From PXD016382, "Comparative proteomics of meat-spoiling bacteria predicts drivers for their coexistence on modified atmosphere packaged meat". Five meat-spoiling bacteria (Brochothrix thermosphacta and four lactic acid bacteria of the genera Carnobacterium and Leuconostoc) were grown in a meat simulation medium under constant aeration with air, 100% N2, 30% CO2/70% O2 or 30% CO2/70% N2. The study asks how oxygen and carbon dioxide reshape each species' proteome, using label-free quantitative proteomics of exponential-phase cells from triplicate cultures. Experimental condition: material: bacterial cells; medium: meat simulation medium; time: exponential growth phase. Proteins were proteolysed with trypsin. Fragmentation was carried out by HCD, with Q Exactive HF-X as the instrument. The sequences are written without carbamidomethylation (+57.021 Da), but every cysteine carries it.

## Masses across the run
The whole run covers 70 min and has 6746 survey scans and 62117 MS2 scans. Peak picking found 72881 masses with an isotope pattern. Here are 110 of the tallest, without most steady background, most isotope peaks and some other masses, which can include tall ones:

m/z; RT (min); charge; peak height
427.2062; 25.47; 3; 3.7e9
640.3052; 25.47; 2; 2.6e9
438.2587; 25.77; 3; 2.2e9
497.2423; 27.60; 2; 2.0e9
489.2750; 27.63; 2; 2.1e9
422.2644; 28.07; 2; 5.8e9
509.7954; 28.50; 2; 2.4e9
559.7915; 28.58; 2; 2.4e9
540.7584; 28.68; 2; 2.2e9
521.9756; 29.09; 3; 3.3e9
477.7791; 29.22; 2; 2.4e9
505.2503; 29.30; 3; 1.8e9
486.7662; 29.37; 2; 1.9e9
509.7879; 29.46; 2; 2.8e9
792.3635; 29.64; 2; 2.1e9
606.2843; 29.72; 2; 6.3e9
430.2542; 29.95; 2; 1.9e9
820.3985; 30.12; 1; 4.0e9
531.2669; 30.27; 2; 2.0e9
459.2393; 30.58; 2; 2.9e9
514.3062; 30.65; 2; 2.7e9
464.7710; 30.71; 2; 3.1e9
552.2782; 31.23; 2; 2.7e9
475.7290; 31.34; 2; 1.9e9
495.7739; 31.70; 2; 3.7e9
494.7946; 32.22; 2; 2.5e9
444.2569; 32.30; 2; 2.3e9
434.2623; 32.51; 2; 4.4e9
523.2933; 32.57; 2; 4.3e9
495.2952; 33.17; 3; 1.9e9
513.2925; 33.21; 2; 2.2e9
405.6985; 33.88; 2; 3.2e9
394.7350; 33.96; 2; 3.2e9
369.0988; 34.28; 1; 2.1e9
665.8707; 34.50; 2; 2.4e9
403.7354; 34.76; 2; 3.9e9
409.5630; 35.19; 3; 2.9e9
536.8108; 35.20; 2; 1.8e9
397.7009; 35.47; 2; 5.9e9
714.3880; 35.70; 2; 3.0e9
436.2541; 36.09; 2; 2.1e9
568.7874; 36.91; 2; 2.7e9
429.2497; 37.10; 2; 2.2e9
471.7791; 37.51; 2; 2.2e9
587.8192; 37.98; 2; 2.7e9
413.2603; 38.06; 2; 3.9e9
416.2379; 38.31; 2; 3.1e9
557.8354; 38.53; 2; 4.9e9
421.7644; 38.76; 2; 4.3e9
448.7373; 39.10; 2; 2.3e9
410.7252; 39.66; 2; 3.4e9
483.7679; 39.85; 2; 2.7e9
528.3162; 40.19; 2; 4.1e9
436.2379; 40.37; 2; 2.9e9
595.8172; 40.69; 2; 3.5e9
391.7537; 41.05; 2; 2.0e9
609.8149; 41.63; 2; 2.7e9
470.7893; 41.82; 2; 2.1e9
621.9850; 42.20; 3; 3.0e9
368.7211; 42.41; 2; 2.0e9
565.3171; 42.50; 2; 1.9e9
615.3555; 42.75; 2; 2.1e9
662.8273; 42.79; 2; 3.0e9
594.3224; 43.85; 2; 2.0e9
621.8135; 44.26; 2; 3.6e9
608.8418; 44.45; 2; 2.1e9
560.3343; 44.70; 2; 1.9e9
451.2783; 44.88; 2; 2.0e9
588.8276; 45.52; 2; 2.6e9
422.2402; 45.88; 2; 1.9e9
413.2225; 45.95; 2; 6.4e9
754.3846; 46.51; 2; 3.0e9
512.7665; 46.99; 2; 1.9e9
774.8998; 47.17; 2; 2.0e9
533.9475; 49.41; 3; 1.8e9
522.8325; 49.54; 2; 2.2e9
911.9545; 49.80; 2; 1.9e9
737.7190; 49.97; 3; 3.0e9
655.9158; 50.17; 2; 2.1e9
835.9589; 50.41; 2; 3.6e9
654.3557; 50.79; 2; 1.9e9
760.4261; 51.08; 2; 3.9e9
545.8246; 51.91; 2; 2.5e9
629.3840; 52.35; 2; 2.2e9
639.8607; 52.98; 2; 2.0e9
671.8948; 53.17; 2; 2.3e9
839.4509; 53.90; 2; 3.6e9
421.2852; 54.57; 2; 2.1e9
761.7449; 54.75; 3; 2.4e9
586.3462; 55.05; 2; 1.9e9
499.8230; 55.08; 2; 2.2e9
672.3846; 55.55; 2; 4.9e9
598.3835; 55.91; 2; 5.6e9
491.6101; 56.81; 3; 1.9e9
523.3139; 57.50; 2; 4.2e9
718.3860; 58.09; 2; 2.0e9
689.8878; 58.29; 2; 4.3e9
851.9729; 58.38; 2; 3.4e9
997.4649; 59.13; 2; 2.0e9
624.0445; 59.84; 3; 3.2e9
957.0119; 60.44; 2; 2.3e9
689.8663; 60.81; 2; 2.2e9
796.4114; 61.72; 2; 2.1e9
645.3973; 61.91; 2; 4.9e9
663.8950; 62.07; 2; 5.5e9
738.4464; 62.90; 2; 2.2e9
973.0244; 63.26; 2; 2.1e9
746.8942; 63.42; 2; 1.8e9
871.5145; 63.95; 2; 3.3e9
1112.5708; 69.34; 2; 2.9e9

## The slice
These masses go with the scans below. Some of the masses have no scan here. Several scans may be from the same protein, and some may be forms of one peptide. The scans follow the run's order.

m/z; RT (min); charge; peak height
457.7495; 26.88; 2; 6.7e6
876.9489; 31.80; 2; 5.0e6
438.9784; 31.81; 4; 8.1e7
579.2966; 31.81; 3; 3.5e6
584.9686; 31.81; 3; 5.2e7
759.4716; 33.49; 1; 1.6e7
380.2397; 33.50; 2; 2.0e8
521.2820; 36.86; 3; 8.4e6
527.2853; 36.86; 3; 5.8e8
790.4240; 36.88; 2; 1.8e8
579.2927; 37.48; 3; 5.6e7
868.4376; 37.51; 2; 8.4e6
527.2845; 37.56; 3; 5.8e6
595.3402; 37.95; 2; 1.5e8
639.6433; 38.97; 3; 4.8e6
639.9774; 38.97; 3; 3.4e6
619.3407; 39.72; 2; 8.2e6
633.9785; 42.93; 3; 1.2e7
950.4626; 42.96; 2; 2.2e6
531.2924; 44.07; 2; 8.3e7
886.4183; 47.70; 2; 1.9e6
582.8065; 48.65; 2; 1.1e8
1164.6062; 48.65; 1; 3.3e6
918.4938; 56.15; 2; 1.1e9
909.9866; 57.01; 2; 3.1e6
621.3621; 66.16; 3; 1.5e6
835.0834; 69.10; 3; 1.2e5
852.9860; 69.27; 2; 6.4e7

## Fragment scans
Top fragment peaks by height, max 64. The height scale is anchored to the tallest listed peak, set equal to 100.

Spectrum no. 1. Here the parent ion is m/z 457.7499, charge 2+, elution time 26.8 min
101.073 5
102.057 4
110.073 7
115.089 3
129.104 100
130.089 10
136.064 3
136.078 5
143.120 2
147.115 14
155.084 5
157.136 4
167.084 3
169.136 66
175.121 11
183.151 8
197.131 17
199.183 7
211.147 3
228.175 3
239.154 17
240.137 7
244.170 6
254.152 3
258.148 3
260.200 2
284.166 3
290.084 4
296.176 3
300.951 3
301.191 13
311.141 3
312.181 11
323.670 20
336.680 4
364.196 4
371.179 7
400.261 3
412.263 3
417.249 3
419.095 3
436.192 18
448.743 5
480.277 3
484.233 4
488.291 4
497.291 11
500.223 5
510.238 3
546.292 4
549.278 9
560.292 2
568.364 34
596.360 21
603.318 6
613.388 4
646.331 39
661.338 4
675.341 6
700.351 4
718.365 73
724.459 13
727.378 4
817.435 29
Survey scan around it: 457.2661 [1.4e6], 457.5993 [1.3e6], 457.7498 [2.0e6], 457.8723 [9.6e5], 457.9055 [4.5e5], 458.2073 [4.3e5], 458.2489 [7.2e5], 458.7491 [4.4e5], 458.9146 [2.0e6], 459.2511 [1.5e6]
Peptide candidates:
1) PVGTCVGPK | near certain
Ions assigned: y1-H2O 129.104 | y1-NH3 130.089 | y1 147.115 | a2 169.136 | b2 197.131 | int VGT-H2O 240.137 | y2 244.170 | b3 254.152 | int VGT 258.148 | y3-NH3 284.166 | y3 301.191 | y4 400.261 | precursor-H2O++ 448.743 | y5 560.292 | y6 661.338 | y7-H2O 700.351 | y7 718.365 | y8 817.435

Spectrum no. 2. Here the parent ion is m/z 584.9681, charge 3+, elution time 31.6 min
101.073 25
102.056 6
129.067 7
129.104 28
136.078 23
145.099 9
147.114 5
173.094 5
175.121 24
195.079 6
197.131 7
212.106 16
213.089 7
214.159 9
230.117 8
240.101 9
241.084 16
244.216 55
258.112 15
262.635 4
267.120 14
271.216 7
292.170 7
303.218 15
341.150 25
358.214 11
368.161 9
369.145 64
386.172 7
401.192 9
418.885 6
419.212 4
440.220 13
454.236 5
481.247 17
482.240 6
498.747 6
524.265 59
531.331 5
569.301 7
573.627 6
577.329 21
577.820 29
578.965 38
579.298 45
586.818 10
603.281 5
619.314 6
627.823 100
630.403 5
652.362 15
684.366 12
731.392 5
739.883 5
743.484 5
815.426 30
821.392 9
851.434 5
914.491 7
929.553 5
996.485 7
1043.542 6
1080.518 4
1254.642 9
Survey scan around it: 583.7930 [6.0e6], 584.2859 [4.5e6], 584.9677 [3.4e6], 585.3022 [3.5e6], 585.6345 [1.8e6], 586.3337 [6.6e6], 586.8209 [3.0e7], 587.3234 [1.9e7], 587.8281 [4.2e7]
Peptide candidates:
1) QEQIPNEVYKPHDR | near certain
Ions assigned: a1 101.073 | imm. E 102.056 | imm. Y 136.078 | y1 175.121 | int PN 212.106 | a2 230.117 | b2-H2O 240.101 | b2-NH3 241.084 | b2 258.112 | y4++ 262.635 | int YK 292.170 | int PNE 341.150 | b3-H2O 368.161 | b3-NH3 369.145 | b3 386.172 | int PNEV 440.220 | int IPNE 454.236 | b4-H2O 481.247 | y4 524.265 | precursor-H2O+++ 578.965 | y9++ 579.298 | y10-NH3++ 619.314 | y10++ 627.823 | y5 652.362 | y11++ 684.366 | y12-NH3++ 739.883 | y6 815.426 | b7-H2O 821.392 | y7 914.491 | y8 1043.542 | y10 1254.642

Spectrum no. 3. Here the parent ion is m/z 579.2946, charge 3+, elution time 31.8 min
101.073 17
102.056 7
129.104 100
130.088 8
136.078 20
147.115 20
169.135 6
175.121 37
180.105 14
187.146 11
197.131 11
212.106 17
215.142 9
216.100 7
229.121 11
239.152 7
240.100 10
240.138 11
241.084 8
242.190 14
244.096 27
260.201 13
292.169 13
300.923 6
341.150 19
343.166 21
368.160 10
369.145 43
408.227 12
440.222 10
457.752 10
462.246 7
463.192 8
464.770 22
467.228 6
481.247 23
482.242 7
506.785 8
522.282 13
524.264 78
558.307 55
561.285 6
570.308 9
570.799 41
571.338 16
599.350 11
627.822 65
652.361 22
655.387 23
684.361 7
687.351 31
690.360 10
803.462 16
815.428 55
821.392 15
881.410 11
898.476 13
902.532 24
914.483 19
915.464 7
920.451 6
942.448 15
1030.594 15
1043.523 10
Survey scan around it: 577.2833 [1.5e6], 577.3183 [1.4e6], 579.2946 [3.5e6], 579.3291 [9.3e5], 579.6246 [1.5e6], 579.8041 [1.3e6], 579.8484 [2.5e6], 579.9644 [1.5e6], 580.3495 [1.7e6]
Relative to scan 2, the neutral mass is about 17.02 Da lighter. Shared peaks include scan 2's y1, y4, y5, y6, y7, y8, y10++ and y11++. Moved by the same mass: that scan's b2 to 241.084, b3 to 369.145.
Peptide candidates:
1) (pyro)-QEQIPNEVYKPHDR | near certain
Ions assigned: imm. Q 101.073 | imm. E 102.056 | imm. Y 136.078 | y1 175.121 | b2 241.084 | a3 341.150 | int NEV 343.166 | b3 369.145 | int PNEV 440.222 | y7++ 457.752 | y8++ 522.282 | y4 524.264 | y10++ 627.822 | y5 652.361 | y11++ 684.361 | y6 815.428 | y7 914.483 | y8 1043.523

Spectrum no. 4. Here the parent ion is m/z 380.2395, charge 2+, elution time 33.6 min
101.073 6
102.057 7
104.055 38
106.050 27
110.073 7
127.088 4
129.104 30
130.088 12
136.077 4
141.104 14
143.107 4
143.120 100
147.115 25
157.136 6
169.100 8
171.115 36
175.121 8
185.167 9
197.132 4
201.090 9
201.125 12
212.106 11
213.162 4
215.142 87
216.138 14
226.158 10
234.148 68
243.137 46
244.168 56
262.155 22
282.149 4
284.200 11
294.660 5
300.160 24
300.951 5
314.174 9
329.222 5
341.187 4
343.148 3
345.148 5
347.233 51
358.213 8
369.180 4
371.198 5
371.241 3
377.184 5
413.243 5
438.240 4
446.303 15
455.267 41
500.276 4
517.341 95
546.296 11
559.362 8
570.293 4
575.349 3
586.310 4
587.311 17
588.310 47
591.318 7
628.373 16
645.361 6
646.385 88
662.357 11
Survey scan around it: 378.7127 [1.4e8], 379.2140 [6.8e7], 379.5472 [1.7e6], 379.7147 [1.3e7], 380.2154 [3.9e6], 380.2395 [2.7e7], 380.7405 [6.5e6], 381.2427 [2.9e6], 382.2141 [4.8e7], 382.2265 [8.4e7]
Peptide candidates:
1) IEAVLSK | near certain
Ions assigned: imm. E 102.057 | y1-H2O 129.104 | y1-NH3 130.088 | int AV-CO 143.120 | y1 147.115 | int AV 171.115 | int VL-CO 185.167 | int EA 201.090 | int LS 201.125 | int VL 213.162 | a2 215.142 | y2-H2O 216.138 | y2 234.148 | b2 243.137 | int EAV-H2O 282.149 | int AVL 284.200 | int EAV 300.160 | b3 314.174 | y3-H2O 329.222 | y3 347.233 | b4 413.243 | y4 446.303 | y5 517.341 | y6-H2O 628.373 | y6 646.385

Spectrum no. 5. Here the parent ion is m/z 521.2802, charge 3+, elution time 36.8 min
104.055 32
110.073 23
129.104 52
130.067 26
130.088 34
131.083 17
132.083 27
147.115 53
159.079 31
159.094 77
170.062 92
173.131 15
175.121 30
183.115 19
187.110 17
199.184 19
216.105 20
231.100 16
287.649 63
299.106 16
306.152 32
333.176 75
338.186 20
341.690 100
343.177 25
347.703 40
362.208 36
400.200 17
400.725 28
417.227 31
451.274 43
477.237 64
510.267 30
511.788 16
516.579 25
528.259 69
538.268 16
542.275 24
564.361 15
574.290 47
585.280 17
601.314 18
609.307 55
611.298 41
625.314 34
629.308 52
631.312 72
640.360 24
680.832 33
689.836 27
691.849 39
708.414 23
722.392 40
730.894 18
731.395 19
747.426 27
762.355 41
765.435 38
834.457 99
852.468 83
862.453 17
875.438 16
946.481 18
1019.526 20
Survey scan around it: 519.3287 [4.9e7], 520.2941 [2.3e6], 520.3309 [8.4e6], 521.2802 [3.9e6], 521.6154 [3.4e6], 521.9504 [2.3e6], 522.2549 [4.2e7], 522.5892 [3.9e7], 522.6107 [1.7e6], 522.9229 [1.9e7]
Peptide candidates:
1) RADGQTVS(-h2o)GGSILYR | toss-up
2) RADGQT(-h2o)VSGGSILYR | toss-up
Too few site-determining ions to place the modification firmly.
Ions assigned (best match): y1 175.121 | b6-H2O++ 306.152 | y2 338.186 | b3 343.177 | b4 400.200 | y3 451.274 | b5 528.259 | y4 564.361 | a6 601.314 | b6-H2O 611.298 | b6 629.308 | y6 708.414 | y7-H2O 747.426 | y7 765.435 | y8 834.457

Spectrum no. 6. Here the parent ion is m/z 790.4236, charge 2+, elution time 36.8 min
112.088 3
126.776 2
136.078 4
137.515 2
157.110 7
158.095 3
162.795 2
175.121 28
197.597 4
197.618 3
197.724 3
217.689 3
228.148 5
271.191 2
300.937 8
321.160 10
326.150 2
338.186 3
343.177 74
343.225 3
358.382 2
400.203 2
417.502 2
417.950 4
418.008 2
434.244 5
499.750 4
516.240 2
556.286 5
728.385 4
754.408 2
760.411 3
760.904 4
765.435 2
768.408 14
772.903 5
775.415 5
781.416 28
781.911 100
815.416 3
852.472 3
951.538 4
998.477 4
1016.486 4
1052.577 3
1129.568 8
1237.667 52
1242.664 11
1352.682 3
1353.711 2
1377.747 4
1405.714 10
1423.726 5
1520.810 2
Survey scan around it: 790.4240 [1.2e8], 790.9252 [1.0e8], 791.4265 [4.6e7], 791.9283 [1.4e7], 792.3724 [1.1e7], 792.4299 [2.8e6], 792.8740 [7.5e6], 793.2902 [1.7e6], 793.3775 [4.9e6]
Peptide candidates:
1) RADGQTVSGGSILYR | near certain
Ions assigned: imm. R-NH3 112.088 | imm. Y 136.078 | y1-H2O 157.110 | y1-NH3 158.095 | y1 175.121 | b2 228.148 | y2-NH3 321.160 | b3-NH3 326.150 | y2 338.186 | b3 343.177 | b4 400.203 | y3-NH3 434.244 | b11-H2O++ 499.750 | b12-H2O++ 556.286 | b7 728.385 | y7 765.435 | precursor-H2O++ 781.416 | precursor-NH3++ 781.911 | b8 815.416 | y8 852.472 | y9 951.538 | b11-H2O 998.477 | b11 1016.486 | y10 1052.577 | b12 1129.568 | y12 1237.667 | b13 1242.664 | y13 1352.682 | b14 1405.714 | y14 1423.726

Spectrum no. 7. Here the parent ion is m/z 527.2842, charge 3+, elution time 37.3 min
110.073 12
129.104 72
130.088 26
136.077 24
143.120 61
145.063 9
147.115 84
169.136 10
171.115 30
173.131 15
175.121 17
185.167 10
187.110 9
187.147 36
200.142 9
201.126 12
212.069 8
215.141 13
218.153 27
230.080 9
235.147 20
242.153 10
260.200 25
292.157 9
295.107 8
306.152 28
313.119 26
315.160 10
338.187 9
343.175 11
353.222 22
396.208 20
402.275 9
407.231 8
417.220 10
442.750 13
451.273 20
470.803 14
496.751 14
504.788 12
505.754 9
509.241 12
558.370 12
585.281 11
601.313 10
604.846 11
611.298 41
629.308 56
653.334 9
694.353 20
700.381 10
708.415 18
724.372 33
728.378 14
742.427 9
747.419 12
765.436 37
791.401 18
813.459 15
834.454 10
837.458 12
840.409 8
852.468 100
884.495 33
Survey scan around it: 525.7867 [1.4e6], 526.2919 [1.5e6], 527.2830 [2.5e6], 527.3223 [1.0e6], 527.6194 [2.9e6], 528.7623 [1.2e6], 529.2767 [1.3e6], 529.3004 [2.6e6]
The same neutral mass as scan 6, at another charge. Shared peaks include scan 6's b3, b7, y1, y2, y7 and y8.
Peptide candidates:
1) RADGQTVSGGSILYR | near certain
Ions assigned: imm. Y 136.077 | y1 175.121 | b6-H2O++ 306.152 | b6++ 315.160 | y2 338.187 | b3 343.175 | y3 451.273 | a6 601.313 | b6-H2O 611.298 | b6 629.308 | a7 700.381 | y6 708.415 | b7 728.378 | y7-H2O 747.419 | y7 765.436 | y8-H2O 834.454 | y8 852.468

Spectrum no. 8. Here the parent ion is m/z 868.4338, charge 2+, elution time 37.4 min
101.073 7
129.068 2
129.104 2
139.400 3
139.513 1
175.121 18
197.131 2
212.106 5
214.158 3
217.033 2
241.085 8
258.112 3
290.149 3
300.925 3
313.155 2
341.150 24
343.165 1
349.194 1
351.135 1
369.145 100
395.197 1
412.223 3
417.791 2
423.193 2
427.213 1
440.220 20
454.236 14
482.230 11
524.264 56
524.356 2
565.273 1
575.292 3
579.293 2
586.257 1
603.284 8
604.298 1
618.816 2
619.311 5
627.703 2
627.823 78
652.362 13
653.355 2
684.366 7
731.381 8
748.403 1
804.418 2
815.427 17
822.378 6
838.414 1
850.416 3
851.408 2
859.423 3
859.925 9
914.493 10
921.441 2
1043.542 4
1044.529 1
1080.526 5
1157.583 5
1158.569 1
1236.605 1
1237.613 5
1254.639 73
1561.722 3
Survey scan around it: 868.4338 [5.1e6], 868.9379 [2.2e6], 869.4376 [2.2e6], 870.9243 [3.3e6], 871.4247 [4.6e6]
Same neutral mass as scan 3, in a different charge state, but 6 min later. Shared peaks include that scan's y1, y4, y5, y6, y7, y8, y10++ and y11++.
Peptide candidates:
1) (pyro)-QEQIPNEVYKPHDR | near certain
Ions assigned: imm. Q 101.073 | y1 175.121 | int PN 212.106 | b2 241.085 | int EQ 258.112 | y2 290.149 | a3 341.150 | int NEV 343.165 | b3-H2O 351.135 | b3 369.145 | y3 427.213 | int PNEV 440.220 | a4 454.236 | b4 482.230 | y4 524.264 | y9++ 579.293 | int PNEVY 603.284 | y10-H2O++ 618.816 | y10-NH3++ 619.311 | y10++ 627.823 | y5 652.362 | y11++ 684.366 | int PNEVYK 731.381 | y12++ 748.403 | y6 815.427 | b7 822.378 | precursor-H2O++ 859.423 | precursor-NH3++ 859.925 | y7 914.493 | b8 921.441 | y8 1043.542 | y9 1157.583 | y10-NH3 1237.613 | y10 1254.639

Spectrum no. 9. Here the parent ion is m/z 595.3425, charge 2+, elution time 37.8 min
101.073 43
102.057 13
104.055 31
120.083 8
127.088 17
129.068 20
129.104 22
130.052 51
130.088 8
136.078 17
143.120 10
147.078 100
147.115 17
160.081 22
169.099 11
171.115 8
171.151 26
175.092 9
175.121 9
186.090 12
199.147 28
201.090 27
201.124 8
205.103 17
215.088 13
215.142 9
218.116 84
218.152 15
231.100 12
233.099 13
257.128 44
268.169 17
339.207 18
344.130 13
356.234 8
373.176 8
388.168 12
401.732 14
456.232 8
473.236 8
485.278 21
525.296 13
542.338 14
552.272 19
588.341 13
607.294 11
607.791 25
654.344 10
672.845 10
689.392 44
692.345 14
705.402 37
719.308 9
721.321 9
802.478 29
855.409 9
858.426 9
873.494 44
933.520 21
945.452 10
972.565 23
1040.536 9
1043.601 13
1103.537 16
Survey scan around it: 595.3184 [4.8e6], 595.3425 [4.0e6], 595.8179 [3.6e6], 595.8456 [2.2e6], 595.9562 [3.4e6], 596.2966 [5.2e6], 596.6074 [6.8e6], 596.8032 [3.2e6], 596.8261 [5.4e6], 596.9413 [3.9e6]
Peptide candidates:
1) KQVSVYPAVAQ | near certain
Ions assigned: imm. Q 101.073 | y1-H2O 129.068 | y1-NH3 130.052 | imm. Y 136.078 | y1 147.078 | y2-NH3 201.090 | y2 218.116 | int PAV 268.169 | b3-NH3 339.207 | b3 356.234 | b7++ 401.732 | y5 485.278 | b5 542.338 | b6 705.402 | b8 873.494 | y9 933.520 | b9 972.565 | b10 1043.601

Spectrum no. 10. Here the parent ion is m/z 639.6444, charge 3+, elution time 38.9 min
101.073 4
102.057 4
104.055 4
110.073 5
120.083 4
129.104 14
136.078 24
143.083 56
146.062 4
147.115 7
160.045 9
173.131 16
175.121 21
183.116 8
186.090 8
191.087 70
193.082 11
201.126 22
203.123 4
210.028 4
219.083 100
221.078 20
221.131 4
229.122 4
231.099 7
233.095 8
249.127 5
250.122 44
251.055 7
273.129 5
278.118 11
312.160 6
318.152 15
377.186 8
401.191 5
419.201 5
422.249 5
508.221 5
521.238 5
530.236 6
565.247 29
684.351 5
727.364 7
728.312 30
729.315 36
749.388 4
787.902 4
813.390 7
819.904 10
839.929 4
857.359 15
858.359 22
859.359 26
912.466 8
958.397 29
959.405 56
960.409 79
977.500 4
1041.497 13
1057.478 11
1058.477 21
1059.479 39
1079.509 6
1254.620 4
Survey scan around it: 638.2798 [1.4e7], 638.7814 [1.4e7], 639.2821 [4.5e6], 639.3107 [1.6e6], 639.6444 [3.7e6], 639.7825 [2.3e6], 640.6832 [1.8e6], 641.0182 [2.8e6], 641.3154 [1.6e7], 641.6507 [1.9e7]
Peptide candidates:
1) NYGQAQNVEVEFDM(ox)KK with an M+1 precursor | near certain
Ions assigned: imm. Q 101.073 | imm. E 102.057 | imm. M 104.055 | imm. F 120.083 | y1-H2O 129.104 | imm. Y 136.078 | y1 147.115 | a2 250.122 | b2 278.118 | y3 422.249 | y5 684.351 | y12++ 727.364 | y14-CH4SO++ 787.902 | y6 813.390 | y14++ 819.904 | y7 912.466 | y8 1041.497 | y10 1254.620

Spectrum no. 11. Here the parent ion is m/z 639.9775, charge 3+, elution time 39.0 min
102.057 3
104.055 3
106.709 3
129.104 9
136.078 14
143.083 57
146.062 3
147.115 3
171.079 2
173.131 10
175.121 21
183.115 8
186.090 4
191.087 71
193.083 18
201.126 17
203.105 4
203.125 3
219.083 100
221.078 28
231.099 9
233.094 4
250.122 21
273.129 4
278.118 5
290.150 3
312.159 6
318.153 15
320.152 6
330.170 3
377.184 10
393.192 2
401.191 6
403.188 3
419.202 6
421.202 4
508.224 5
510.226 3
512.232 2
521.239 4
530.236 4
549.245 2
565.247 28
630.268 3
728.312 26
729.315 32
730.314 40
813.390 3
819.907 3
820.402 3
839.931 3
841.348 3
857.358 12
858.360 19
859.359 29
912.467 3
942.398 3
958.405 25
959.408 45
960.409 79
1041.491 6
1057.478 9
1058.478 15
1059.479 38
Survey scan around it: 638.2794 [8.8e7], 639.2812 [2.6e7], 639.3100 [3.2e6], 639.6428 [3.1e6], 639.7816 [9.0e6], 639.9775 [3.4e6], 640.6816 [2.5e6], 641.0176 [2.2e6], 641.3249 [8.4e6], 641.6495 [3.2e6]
Peptide candidates:
1) NYGQAQNVEVEFDM(ox)KK with an M+2 precursor | toss-up
Ions assigned: imm. E 102.057 | imm. M 104.055 | y1-H2O 129.104 | imm. Y 136.078 | y1 147.115 | a2 250.122 | b2 278.118 | y6 813.390 | y14++ 819.907 | y14++ isotope 820.402 | y7 912.467 | y8 1041.491

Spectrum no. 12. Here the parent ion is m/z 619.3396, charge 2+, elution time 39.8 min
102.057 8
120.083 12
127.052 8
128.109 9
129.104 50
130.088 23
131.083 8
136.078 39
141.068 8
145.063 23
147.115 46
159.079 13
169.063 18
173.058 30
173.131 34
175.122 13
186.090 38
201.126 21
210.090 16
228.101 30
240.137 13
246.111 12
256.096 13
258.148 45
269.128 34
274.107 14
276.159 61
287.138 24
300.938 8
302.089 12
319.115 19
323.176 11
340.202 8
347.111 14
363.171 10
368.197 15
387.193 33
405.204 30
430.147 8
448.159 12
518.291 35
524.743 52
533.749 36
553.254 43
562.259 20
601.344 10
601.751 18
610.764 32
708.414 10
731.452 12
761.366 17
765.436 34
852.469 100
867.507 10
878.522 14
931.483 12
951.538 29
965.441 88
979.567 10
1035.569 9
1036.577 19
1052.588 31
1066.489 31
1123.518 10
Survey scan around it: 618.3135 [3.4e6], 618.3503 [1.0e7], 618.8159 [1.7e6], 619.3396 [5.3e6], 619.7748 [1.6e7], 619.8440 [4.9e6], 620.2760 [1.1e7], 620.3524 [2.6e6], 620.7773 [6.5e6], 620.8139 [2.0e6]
Compared with scan 7, the neutral mass is about 342.17 Da lighter. The peaks in common include that scan's y1, y6, y7 and y8. Moved by the same mass: that scan's b6 to 287.138 (b3 here).
Peptide candidates:
1) GQTVSGGSILYR | near certain
Ions assigned: imm. Y 136.078 | b2-NH3 169.063 | y1 175.122 | b2 186.090 | int GSI-H2O 240.137 | int GSI 258.148 | b3-H2O 269.128 | b3 287.138 | b4-H2O 368.197 | y6 708.414 | y7 765.436 | y8 852.469 | y9 951.538 | y10-NH3 1035.569 | y10 1052.588

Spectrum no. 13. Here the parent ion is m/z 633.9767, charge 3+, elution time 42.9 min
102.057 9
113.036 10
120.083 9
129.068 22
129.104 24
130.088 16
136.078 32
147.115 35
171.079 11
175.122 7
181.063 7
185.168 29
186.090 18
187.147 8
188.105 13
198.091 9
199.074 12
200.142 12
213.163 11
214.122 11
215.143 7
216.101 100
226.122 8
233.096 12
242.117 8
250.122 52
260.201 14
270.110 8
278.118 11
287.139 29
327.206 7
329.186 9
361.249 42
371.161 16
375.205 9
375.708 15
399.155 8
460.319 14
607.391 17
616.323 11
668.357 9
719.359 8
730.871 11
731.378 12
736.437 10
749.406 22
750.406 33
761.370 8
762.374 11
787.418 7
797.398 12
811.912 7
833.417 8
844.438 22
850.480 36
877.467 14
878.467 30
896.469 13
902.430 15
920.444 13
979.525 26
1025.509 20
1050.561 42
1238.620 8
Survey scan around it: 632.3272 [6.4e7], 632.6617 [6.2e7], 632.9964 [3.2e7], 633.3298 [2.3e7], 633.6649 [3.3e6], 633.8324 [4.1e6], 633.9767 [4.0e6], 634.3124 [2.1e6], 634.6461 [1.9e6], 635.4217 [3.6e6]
Peptide candidates:
1) NYGQAQNVEVEFDMKK | near certain
Ions assigned: imm. E 102.057 | imm. F 120.083 | y1-H2O 129.104 | y1-NH3 130.088 | imm. Y 136.078 | y1 147.115 | a2 250.122 | b2 278.118 | y5 668.357 | y12++ 719.359 | y6 797.398 | y14++ 811.912 | y7-H2O 878.467 | y7 896.469 | y8 1025.509 | y10 1238.620
Another precursor seems to contribute: TNAENEFVTIK [z=2] - b2 216.101 | y2 260.201 | b3 287.139 | y3 361.249 | y4 460.319 | y5 607.391 | y6 736.437 | y7 850.480 | y8 979.525 | y9 1050.561

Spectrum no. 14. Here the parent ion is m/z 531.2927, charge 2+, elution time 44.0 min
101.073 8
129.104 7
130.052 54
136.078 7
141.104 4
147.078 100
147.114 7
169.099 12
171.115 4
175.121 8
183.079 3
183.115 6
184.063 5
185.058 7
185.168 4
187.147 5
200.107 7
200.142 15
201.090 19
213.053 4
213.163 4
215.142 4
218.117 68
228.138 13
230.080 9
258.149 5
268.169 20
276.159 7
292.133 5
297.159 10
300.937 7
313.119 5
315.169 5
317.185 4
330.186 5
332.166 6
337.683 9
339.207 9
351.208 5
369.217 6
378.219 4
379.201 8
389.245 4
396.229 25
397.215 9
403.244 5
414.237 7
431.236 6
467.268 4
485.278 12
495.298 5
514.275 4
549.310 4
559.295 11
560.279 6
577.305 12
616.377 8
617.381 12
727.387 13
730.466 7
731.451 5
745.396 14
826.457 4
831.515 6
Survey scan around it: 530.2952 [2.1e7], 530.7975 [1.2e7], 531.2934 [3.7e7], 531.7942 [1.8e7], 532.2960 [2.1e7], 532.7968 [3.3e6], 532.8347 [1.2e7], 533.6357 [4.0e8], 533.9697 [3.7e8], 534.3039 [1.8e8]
Relative to scan 9, this peptide measures about 128.10 Da lighter. Shared peaks include that scan's y1, y2 and y5. Shifted by that mass: that scan's b3 to 228.138 (b2 here), b5 to 414.237 (b4 here), b6 to 577.305 (b5 here), b8 to 745.396 (b7 here).
Peptide candidates:
1) QVSVYPAVAQ | near certain
Ions assigned: a1 101.073 | y1-NH3 130.052 | imm. Y 136.078 | int PA-CO 141.104 | y1 147.078 | int PA 169.099 | int AV 171.115 | y2-H2O 200.107 | a2 200.142 | y2-NH3 201.090 | y2 218.117 | b2 228.138 | int PAV 268.169 | b3-H2O 297.159 | b3 315.169 | y3 317.185 | int YPA 332.166 | int PAVA 339.207 | b4-H2O 396.229 | b4-NH3 397.215 | b4 414.237 | int VYPA 431.236 | y5 485.278 | a5 549.310 | b5-H2O 559.295 | b5-NH3 560.279 | b5 577.305 | b7-H2O 727.387 | b7 745.396 | b8-H2O 826.457

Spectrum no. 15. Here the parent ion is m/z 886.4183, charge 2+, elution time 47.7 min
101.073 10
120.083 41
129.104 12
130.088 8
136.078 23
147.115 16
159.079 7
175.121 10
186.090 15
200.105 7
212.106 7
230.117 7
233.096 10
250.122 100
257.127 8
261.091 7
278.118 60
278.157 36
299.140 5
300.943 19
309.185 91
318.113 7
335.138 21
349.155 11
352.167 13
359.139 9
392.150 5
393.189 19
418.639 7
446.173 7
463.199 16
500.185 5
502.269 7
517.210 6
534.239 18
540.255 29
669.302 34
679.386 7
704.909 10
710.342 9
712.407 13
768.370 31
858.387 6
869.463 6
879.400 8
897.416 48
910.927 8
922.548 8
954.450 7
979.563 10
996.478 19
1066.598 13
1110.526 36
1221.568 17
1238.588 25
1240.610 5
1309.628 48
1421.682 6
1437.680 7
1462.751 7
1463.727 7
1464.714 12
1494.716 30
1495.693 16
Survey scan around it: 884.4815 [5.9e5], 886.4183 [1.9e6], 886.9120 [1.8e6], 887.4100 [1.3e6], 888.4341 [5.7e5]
Relative to scan 13, this peptide measures about 128.09 Da lighter. Shared peaks include that scan's b2 and y1. Shifted by that mass: that scan's y6 to 669.302 (y5 here), y7 to 768.370 (y6 here), y8 to 897.416 (y7 here), y10 to 1110.526 (y9 here).
Peptide candidates:
1) NYGQAQNVEVEFDMK | near certain
Ions assigned: imm. Q 101.073 | imm. F 120.083 | y1-H2O 129.104 | y1-NH3 130.088 | imm. Y 136.078 | y1 147.115 | int GQ 186.090 | int QA 200.105 | a2 250.122 | int GQA 257.127 | b2-NH3 261.091 | b2 278.118 | y2 278.157 | b3-NH3 318.113 | b3 335.138 | int YGQ 349.155 | int EFD 392.150 | y3 393.189 | b4-NH3 446.173 | b4 463.199 | b5-NH3 517.210 | b5 534.239 | y4 540.255 | y5 669.302 | y12-H2O++ 710.342 | y6 768.370 | b8-NH3 858.387 | y7-H2O 879.400 | y7 897.416 | y8 996.478 | y9 1110.526 | y10-NH3 1221.568 | y10 1238.588 | y11 1309.628 | y12 1437.680 | y13 1494.716

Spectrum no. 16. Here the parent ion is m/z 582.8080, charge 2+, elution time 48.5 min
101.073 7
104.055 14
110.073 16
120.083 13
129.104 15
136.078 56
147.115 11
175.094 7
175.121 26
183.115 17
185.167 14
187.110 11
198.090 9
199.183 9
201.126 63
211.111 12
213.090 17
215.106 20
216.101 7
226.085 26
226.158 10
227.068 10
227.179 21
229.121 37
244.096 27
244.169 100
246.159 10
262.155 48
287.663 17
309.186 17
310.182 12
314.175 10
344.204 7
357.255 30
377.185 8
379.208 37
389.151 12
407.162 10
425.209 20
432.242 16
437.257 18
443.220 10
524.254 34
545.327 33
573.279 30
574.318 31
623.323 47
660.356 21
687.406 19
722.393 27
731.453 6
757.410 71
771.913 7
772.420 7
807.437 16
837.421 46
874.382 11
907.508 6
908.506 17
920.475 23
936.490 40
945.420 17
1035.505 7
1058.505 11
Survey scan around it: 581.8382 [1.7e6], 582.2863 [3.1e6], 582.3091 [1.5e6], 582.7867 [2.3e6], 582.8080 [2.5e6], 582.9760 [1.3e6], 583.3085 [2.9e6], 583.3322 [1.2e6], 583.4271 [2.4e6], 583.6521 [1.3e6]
Peptide candidates:
1) EVVDVVFDSR | near certain
Ions assigned: imm. F 120.083 | y1 175.121 | a2 201.126 | b2-H2O 211.111 | b2 229.121 | y2 262.155 | b3-H2O 310.182 | int VVD 314.175 | y3 377.185 | b4-H2O 425.209 | b4 443.220 | y4 524.254 | y5 623.323 | y6 722.393 | y7 837.421 | y8 936.490
Another precursor seems to contribute: QDYPDLWAR [z=2] - b2 244.096 | y2 246.159 | b3 407.162 | y3 432.242 | y4 545.327 | y5 660.356 | y6 757.410 | y7 920.475 | y8 1035.505

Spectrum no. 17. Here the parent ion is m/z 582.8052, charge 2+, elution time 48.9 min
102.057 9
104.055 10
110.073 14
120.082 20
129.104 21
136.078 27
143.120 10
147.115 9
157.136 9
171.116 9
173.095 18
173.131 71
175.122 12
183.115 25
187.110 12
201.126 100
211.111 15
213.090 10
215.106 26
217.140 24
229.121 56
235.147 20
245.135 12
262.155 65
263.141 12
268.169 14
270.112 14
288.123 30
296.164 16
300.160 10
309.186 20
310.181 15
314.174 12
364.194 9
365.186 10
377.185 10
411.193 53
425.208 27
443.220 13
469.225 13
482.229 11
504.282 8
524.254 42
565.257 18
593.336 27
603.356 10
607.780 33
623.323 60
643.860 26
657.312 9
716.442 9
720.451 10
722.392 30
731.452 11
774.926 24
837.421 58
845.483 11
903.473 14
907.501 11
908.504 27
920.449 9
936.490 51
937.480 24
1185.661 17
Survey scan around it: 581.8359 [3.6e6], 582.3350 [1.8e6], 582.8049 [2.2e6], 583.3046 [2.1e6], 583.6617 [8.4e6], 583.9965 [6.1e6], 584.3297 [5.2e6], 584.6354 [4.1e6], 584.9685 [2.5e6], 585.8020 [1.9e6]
The same precursor as scan 16 and at about the same time. Recurring here: that scan's y1, y2, y3, y4, y5, y6, y7 and y8.
Peptide candidates:
1) EVVDVVFDSR | near certain
Ions assigned: a1 102.057 | imm. F 120.082 | y1 175.122 | int VD-CO 187.110 | a2 201.126 | b2-H2O 211.111 | int VD 215.106 | b2 229.121 | y2 262.155 | b3-H2O 310.181 | int VVD 314.174 | y3 377.185 | b4-H2O 425.208 | b4 443.220 | y4 524.254 | y5 623.323 | y6 722.392 | y7 837.421 | y8 936.490
Another precursor seems to contribute: TVYVTPDKELVESLR [z=3] - b3 364.194 | y4 504.282 | y5 603.356 | y6 716.442 | y7 845.483 | y10 1185.661

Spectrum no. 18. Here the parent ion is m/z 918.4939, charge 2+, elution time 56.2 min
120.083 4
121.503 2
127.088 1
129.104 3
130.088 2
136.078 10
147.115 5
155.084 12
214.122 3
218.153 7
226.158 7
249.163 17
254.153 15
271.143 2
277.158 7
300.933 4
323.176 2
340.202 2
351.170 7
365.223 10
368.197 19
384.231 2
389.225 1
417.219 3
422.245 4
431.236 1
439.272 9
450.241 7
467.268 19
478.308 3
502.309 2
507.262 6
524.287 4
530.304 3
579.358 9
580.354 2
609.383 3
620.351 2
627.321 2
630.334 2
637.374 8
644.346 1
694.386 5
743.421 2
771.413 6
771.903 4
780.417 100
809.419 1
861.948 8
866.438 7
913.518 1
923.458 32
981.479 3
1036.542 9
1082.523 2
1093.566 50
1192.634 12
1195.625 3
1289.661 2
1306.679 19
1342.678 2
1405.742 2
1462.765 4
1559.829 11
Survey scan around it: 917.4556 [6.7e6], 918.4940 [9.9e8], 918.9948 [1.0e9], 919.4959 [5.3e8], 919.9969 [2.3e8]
Peptide candidates:
1) IYPGVNVGIGGDDTLFAK | near certain
Ions assigned: imm. F 120.083 | int PG-CO 127.088 | y1-H2O 129.104 | y1-NH3 130.088 | imm. Y 136.078 | y1 147.115 | int PG 155.084 | int VN 214.122 | y2 218.153 | a2 249.163 | int PGV 254.153 | int GVN 271.143 | b2 277.158 | y3 365.223 | int PGVN 368.197 | int NVGI 384.231 | int YPGV 417.219 | b4 431.236 | int PGVNV 467.268 | y4 478.308 | a5 502.309 | int PGVNVG 524.287 | b5 530.304 | y5 579.358 | b6-NH3 627.321 | b6 644.346 | y6 694.386 | b7 743.421 | y16-H2O++ 771.413 | y16-NH3++ 771.903 | y16++ 780.417 | y7 809.419 | y17++ 861.948 | y8 866.438 | b9 913.518 | y9 923.458 | y10 1036.542 | y11 1093.566 | y12 1192.634 | y13-NH3 1289.661 | y13 1306.679 | y14 1405.742 | y15 1462.765 | y16 1559.829

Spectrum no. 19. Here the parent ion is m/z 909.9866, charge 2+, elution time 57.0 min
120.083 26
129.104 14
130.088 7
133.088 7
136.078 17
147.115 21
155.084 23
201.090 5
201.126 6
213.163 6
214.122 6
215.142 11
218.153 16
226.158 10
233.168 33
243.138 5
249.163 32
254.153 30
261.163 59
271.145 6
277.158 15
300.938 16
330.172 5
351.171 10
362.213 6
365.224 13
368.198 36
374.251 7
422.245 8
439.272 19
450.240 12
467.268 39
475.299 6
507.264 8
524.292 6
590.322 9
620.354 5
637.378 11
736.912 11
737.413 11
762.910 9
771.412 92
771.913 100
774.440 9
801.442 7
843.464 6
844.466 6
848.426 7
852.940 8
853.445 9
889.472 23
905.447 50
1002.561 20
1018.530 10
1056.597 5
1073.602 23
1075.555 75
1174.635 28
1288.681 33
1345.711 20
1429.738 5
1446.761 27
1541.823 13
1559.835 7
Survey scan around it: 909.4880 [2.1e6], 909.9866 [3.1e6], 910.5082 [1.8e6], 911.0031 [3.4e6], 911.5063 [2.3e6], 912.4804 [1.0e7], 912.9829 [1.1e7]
Peptide candidates: not identified

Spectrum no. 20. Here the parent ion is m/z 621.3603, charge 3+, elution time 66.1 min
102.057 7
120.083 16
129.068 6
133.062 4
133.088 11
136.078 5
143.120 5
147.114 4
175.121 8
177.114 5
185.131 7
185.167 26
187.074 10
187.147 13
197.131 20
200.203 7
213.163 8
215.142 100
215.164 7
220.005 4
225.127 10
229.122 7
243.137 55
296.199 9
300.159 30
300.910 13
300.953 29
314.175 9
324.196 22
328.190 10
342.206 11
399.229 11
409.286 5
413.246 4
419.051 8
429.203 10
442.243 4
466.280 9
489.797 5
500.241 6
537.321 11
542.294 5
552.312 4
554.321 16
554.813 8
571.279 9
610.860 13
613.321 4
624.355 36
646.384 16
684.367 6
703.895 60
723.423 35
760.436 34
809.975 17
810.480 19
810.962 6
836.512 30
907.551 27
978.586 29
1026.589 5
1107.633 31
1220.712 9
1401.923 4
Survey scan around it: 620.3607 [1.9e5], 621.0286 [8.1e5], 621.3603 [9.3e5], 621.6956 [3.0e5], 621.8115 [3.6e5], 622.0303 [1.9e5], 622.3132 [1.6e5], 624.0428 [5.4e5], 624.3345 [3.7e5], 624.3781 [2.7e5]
Peptide candidates:
1) EIVIDALEAALVSAYKR with an M+1 precursor | near certain
Ions assigned: a1 102.057 | imm. Y 136.078 | y1 175.121 | int AL 185.131 | int IV-CO 185.167 | int DA 187.074 | int IV 213.163 | a2 215.142 | b2-H2O 225.127 | int ID 229.122 | b2 243.137 | int IDA 300.159 | int ALE 314.175 | b3-H2O 324.196 | int VID 328.190 | b3 342.206 | int VIDA 399.229 | int IDAL 413.246 | int DALE 429.203 | y3 466.280 | y9++ 489.797 | y4 537.321 | b5-H2O 552.312 | y10++ 554.321 | y11++ 610.860 | y5 624.355 | y12++ 646.384 | y13++ 703.895 | y6 723.423 | y14++ 760.436 | y15++ 809.975 | y15++ isotope 810.480 | y7 836.512 | y8 907.551 | y9 978.586 | y10 1107.633 | y11 1220.712

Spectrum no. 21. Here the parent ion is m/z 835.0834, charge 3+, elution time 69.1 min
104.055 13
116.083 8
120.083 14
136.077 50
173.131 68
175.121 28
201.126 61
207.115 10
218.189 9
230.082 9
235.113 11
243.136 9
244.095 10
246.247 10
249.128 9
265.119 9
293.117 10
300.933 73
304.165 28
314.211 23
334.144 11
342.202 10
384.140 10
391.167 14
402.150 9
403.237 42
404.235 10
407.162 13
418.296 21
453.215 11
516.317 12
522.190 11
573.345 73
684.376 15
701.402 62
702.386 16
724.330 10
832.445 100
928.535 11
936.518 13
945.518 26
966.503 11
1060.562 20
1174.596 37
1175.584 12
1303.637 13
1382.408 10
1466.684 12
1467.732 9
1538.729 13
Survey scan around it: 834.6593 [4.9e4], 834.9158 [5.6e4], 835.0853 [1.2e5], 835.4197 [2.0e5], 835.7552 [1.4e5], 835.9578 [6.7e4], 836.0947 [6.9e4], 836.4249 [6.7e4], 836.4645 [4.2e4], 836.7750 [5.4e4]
Peptide candidates:
1) SIIYNEFVAYENDIMQGIVER | very likely
Ions assigned: imm. M 104.055 | imm. F 120.083 | imm. Y 136.077 | a2 173.131 | y1 175.121 | b2 201.126 | int AY-CO 207.115 | int ND 230.082 | int AY 235.113 | int NE 244.095 | int YE 293.117 | y2 304.165 | b3 314.211 | y6-H2O++ 342.202 | int NEF 391.167 | y3 403.237 | int YNE 407.162 | y4 516.317 | int YEND 522.190 | y5 573.345 | y6-NH3 684.376 | y6 701.402 | y7 832.445 | y8 945.518 | b8 966.503 | y9 1060.562 | y10 1174.596 | y11 1303.637 | y12 1466.684

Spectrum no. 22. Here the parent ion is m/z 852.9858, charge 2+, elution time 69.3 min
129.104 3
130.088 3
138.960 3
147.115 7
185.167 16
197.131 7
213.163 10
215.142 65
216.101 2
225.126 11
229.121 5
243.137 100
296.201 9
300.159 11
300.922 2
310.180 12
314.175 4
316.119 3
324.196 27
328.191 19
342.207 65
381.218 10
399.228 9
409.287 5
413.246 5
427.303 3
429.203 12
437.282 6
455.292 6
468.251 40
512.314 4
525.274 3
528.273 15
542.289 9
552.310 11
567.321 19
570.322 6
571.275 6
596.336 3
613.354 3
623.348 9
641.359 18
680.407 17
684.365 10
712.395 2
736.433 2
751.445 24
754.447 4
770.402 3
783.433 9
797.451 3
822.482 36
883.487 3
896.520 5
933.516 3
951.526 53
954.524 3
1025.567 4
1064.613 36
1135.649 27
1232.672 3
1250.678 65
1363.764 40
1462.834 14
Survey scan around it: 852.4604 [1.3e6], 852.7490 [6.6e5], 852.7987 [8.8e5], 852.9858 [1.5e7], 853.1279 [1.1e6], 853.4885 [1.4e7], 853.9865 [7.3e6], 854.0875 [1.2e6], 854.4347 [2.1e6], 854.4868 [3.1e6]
Peptide candidates:
1) EIVIDALEAALVSAYK | near certain
Ions assigned: y1-H2O 129.104 | y1-NH3 130.088 | y1 147.115 | int IV-CO 185.167 | int IV 213.163 | a2 215.142 | b2-H2O 225.126 | int ID 229.121 | b2 243.137 | int IDA 300.159 | y2 310.180 | int ALE 314.175 | b3-H2O 324.196 | int VID 328.191 | b3 342.207 | y3 381.218 | int VIDA 399.228 | int IDAL 413.246 | int DALE 429.203 | b4-H2O 437.282 | b4 455.292 | y4 468.251 | b5-H2O 552.310 | y5 567.321 | b5 570.322 | b6-H2O 623.348 | b6 641.359 | y6 680.407 | b7-H2O 736.433 | y7 751.445 | b7 754.447 | y8 822.482 | b8 883.487 | y9-H2O 933.516 | y9 951.526 | b9 954.524 | b10 1025.567 | y10 1064.613 | y11 1135.649 | y12-H2O 1232.672 | y12 1250.678 | y13 1363.764 | y14 1462.834

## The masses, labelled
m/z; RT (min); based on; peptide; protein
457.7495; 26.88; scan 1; PVGTCVGPK; nusA
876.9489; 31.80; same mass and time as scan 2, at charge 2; QEQIPNEVYKPHDR; nusA
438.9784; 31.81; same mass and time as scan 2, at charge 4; QEQIPNEVYKPHDR; nusA
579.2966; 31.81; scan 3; (pyro)-QEQIPNEVYKPHDR; nusA
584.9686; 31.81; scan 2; QEQIPNEVYKPHDR; nusA
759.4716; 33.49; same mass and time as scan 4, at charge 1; IEAVLSK; nusA
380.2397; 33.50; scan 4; IEAVLSK; nusA
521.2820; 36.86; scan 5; RADGQTVS(-h2o)GGSILYR (site uncertain); rpmA
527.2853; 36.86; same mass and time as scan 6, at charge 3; RADGQTVSGGSILYR; rpmA
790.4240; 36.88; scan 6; RADGQTVSGGSILYR; rpmA
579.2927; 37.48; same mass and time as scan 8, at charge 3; (pyro)-QEQIPNEVYKPHDR; nusA
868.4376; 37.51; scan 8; (pyro)-QEQIPNEVYKPHDR; nusA
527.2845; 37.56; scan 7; RADGQTVSGGSILYR; rpmA
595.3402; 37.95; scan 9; KQVSVYPAVAQ; rpmA
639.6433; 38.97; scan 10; NYGQAQNVEVEFDM(ox)KK with an M+1 precursor; nusA
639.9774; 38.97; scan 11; NYGQAQNVEVEFDM(ox)KK with an M+2 precursor (uncertain); nusA, if the peptide is right
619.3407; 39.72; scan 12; GQTVSGGSILYR; rpmA
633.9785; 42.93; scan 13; NYGQAQNVEVEFDMKK; nusA
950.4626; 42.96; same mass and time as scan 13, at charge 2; NYGQAQNVEVEFDMKK; nusA
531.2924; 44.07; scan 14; QVSVYPAVAQ; rpmA
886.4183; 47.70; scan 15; NYGQAQNVEVEFDMK; nusA
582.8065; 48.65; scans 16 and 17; EVVDVVFDSR; nusA
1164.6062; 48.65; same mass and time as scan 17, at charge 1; EVVDVVFDSR; nusA
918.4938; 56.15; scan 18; IYPGVNVGIGGDDTLFAK; rpmA
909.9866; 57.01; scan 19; no label; -
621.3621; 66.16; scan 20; EIVIDALEAALVSAYKR with an M+1 precursor; nusA
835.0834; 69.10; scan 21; SIIYNEFVAYENDIMQGIVER; nusA
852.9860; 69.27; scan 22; EIVIDALEAALVSAYK; nusA

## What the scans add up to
- Scans 1, 2, 3, 4, 8, 10, 13, 15, 16, 17, 20, 21 and 22: 9 peptides of Transcription termination/antitermination protein NusA (nusA, A0AAW8R895). These scans cover residues 21-53, 63-72, 124-144, 157-177 and 246-254 of its 425 residues. Scan 11 may belong here too.
- Scans 5, 6, 7, 9, 12, 14 and 18: 5 peptides of Large ribosomal subunit protein bL27 (rpmA, A0A2R8A123). These scans cover residues 33-47, 53-70 and 85-95 of its 95 residues.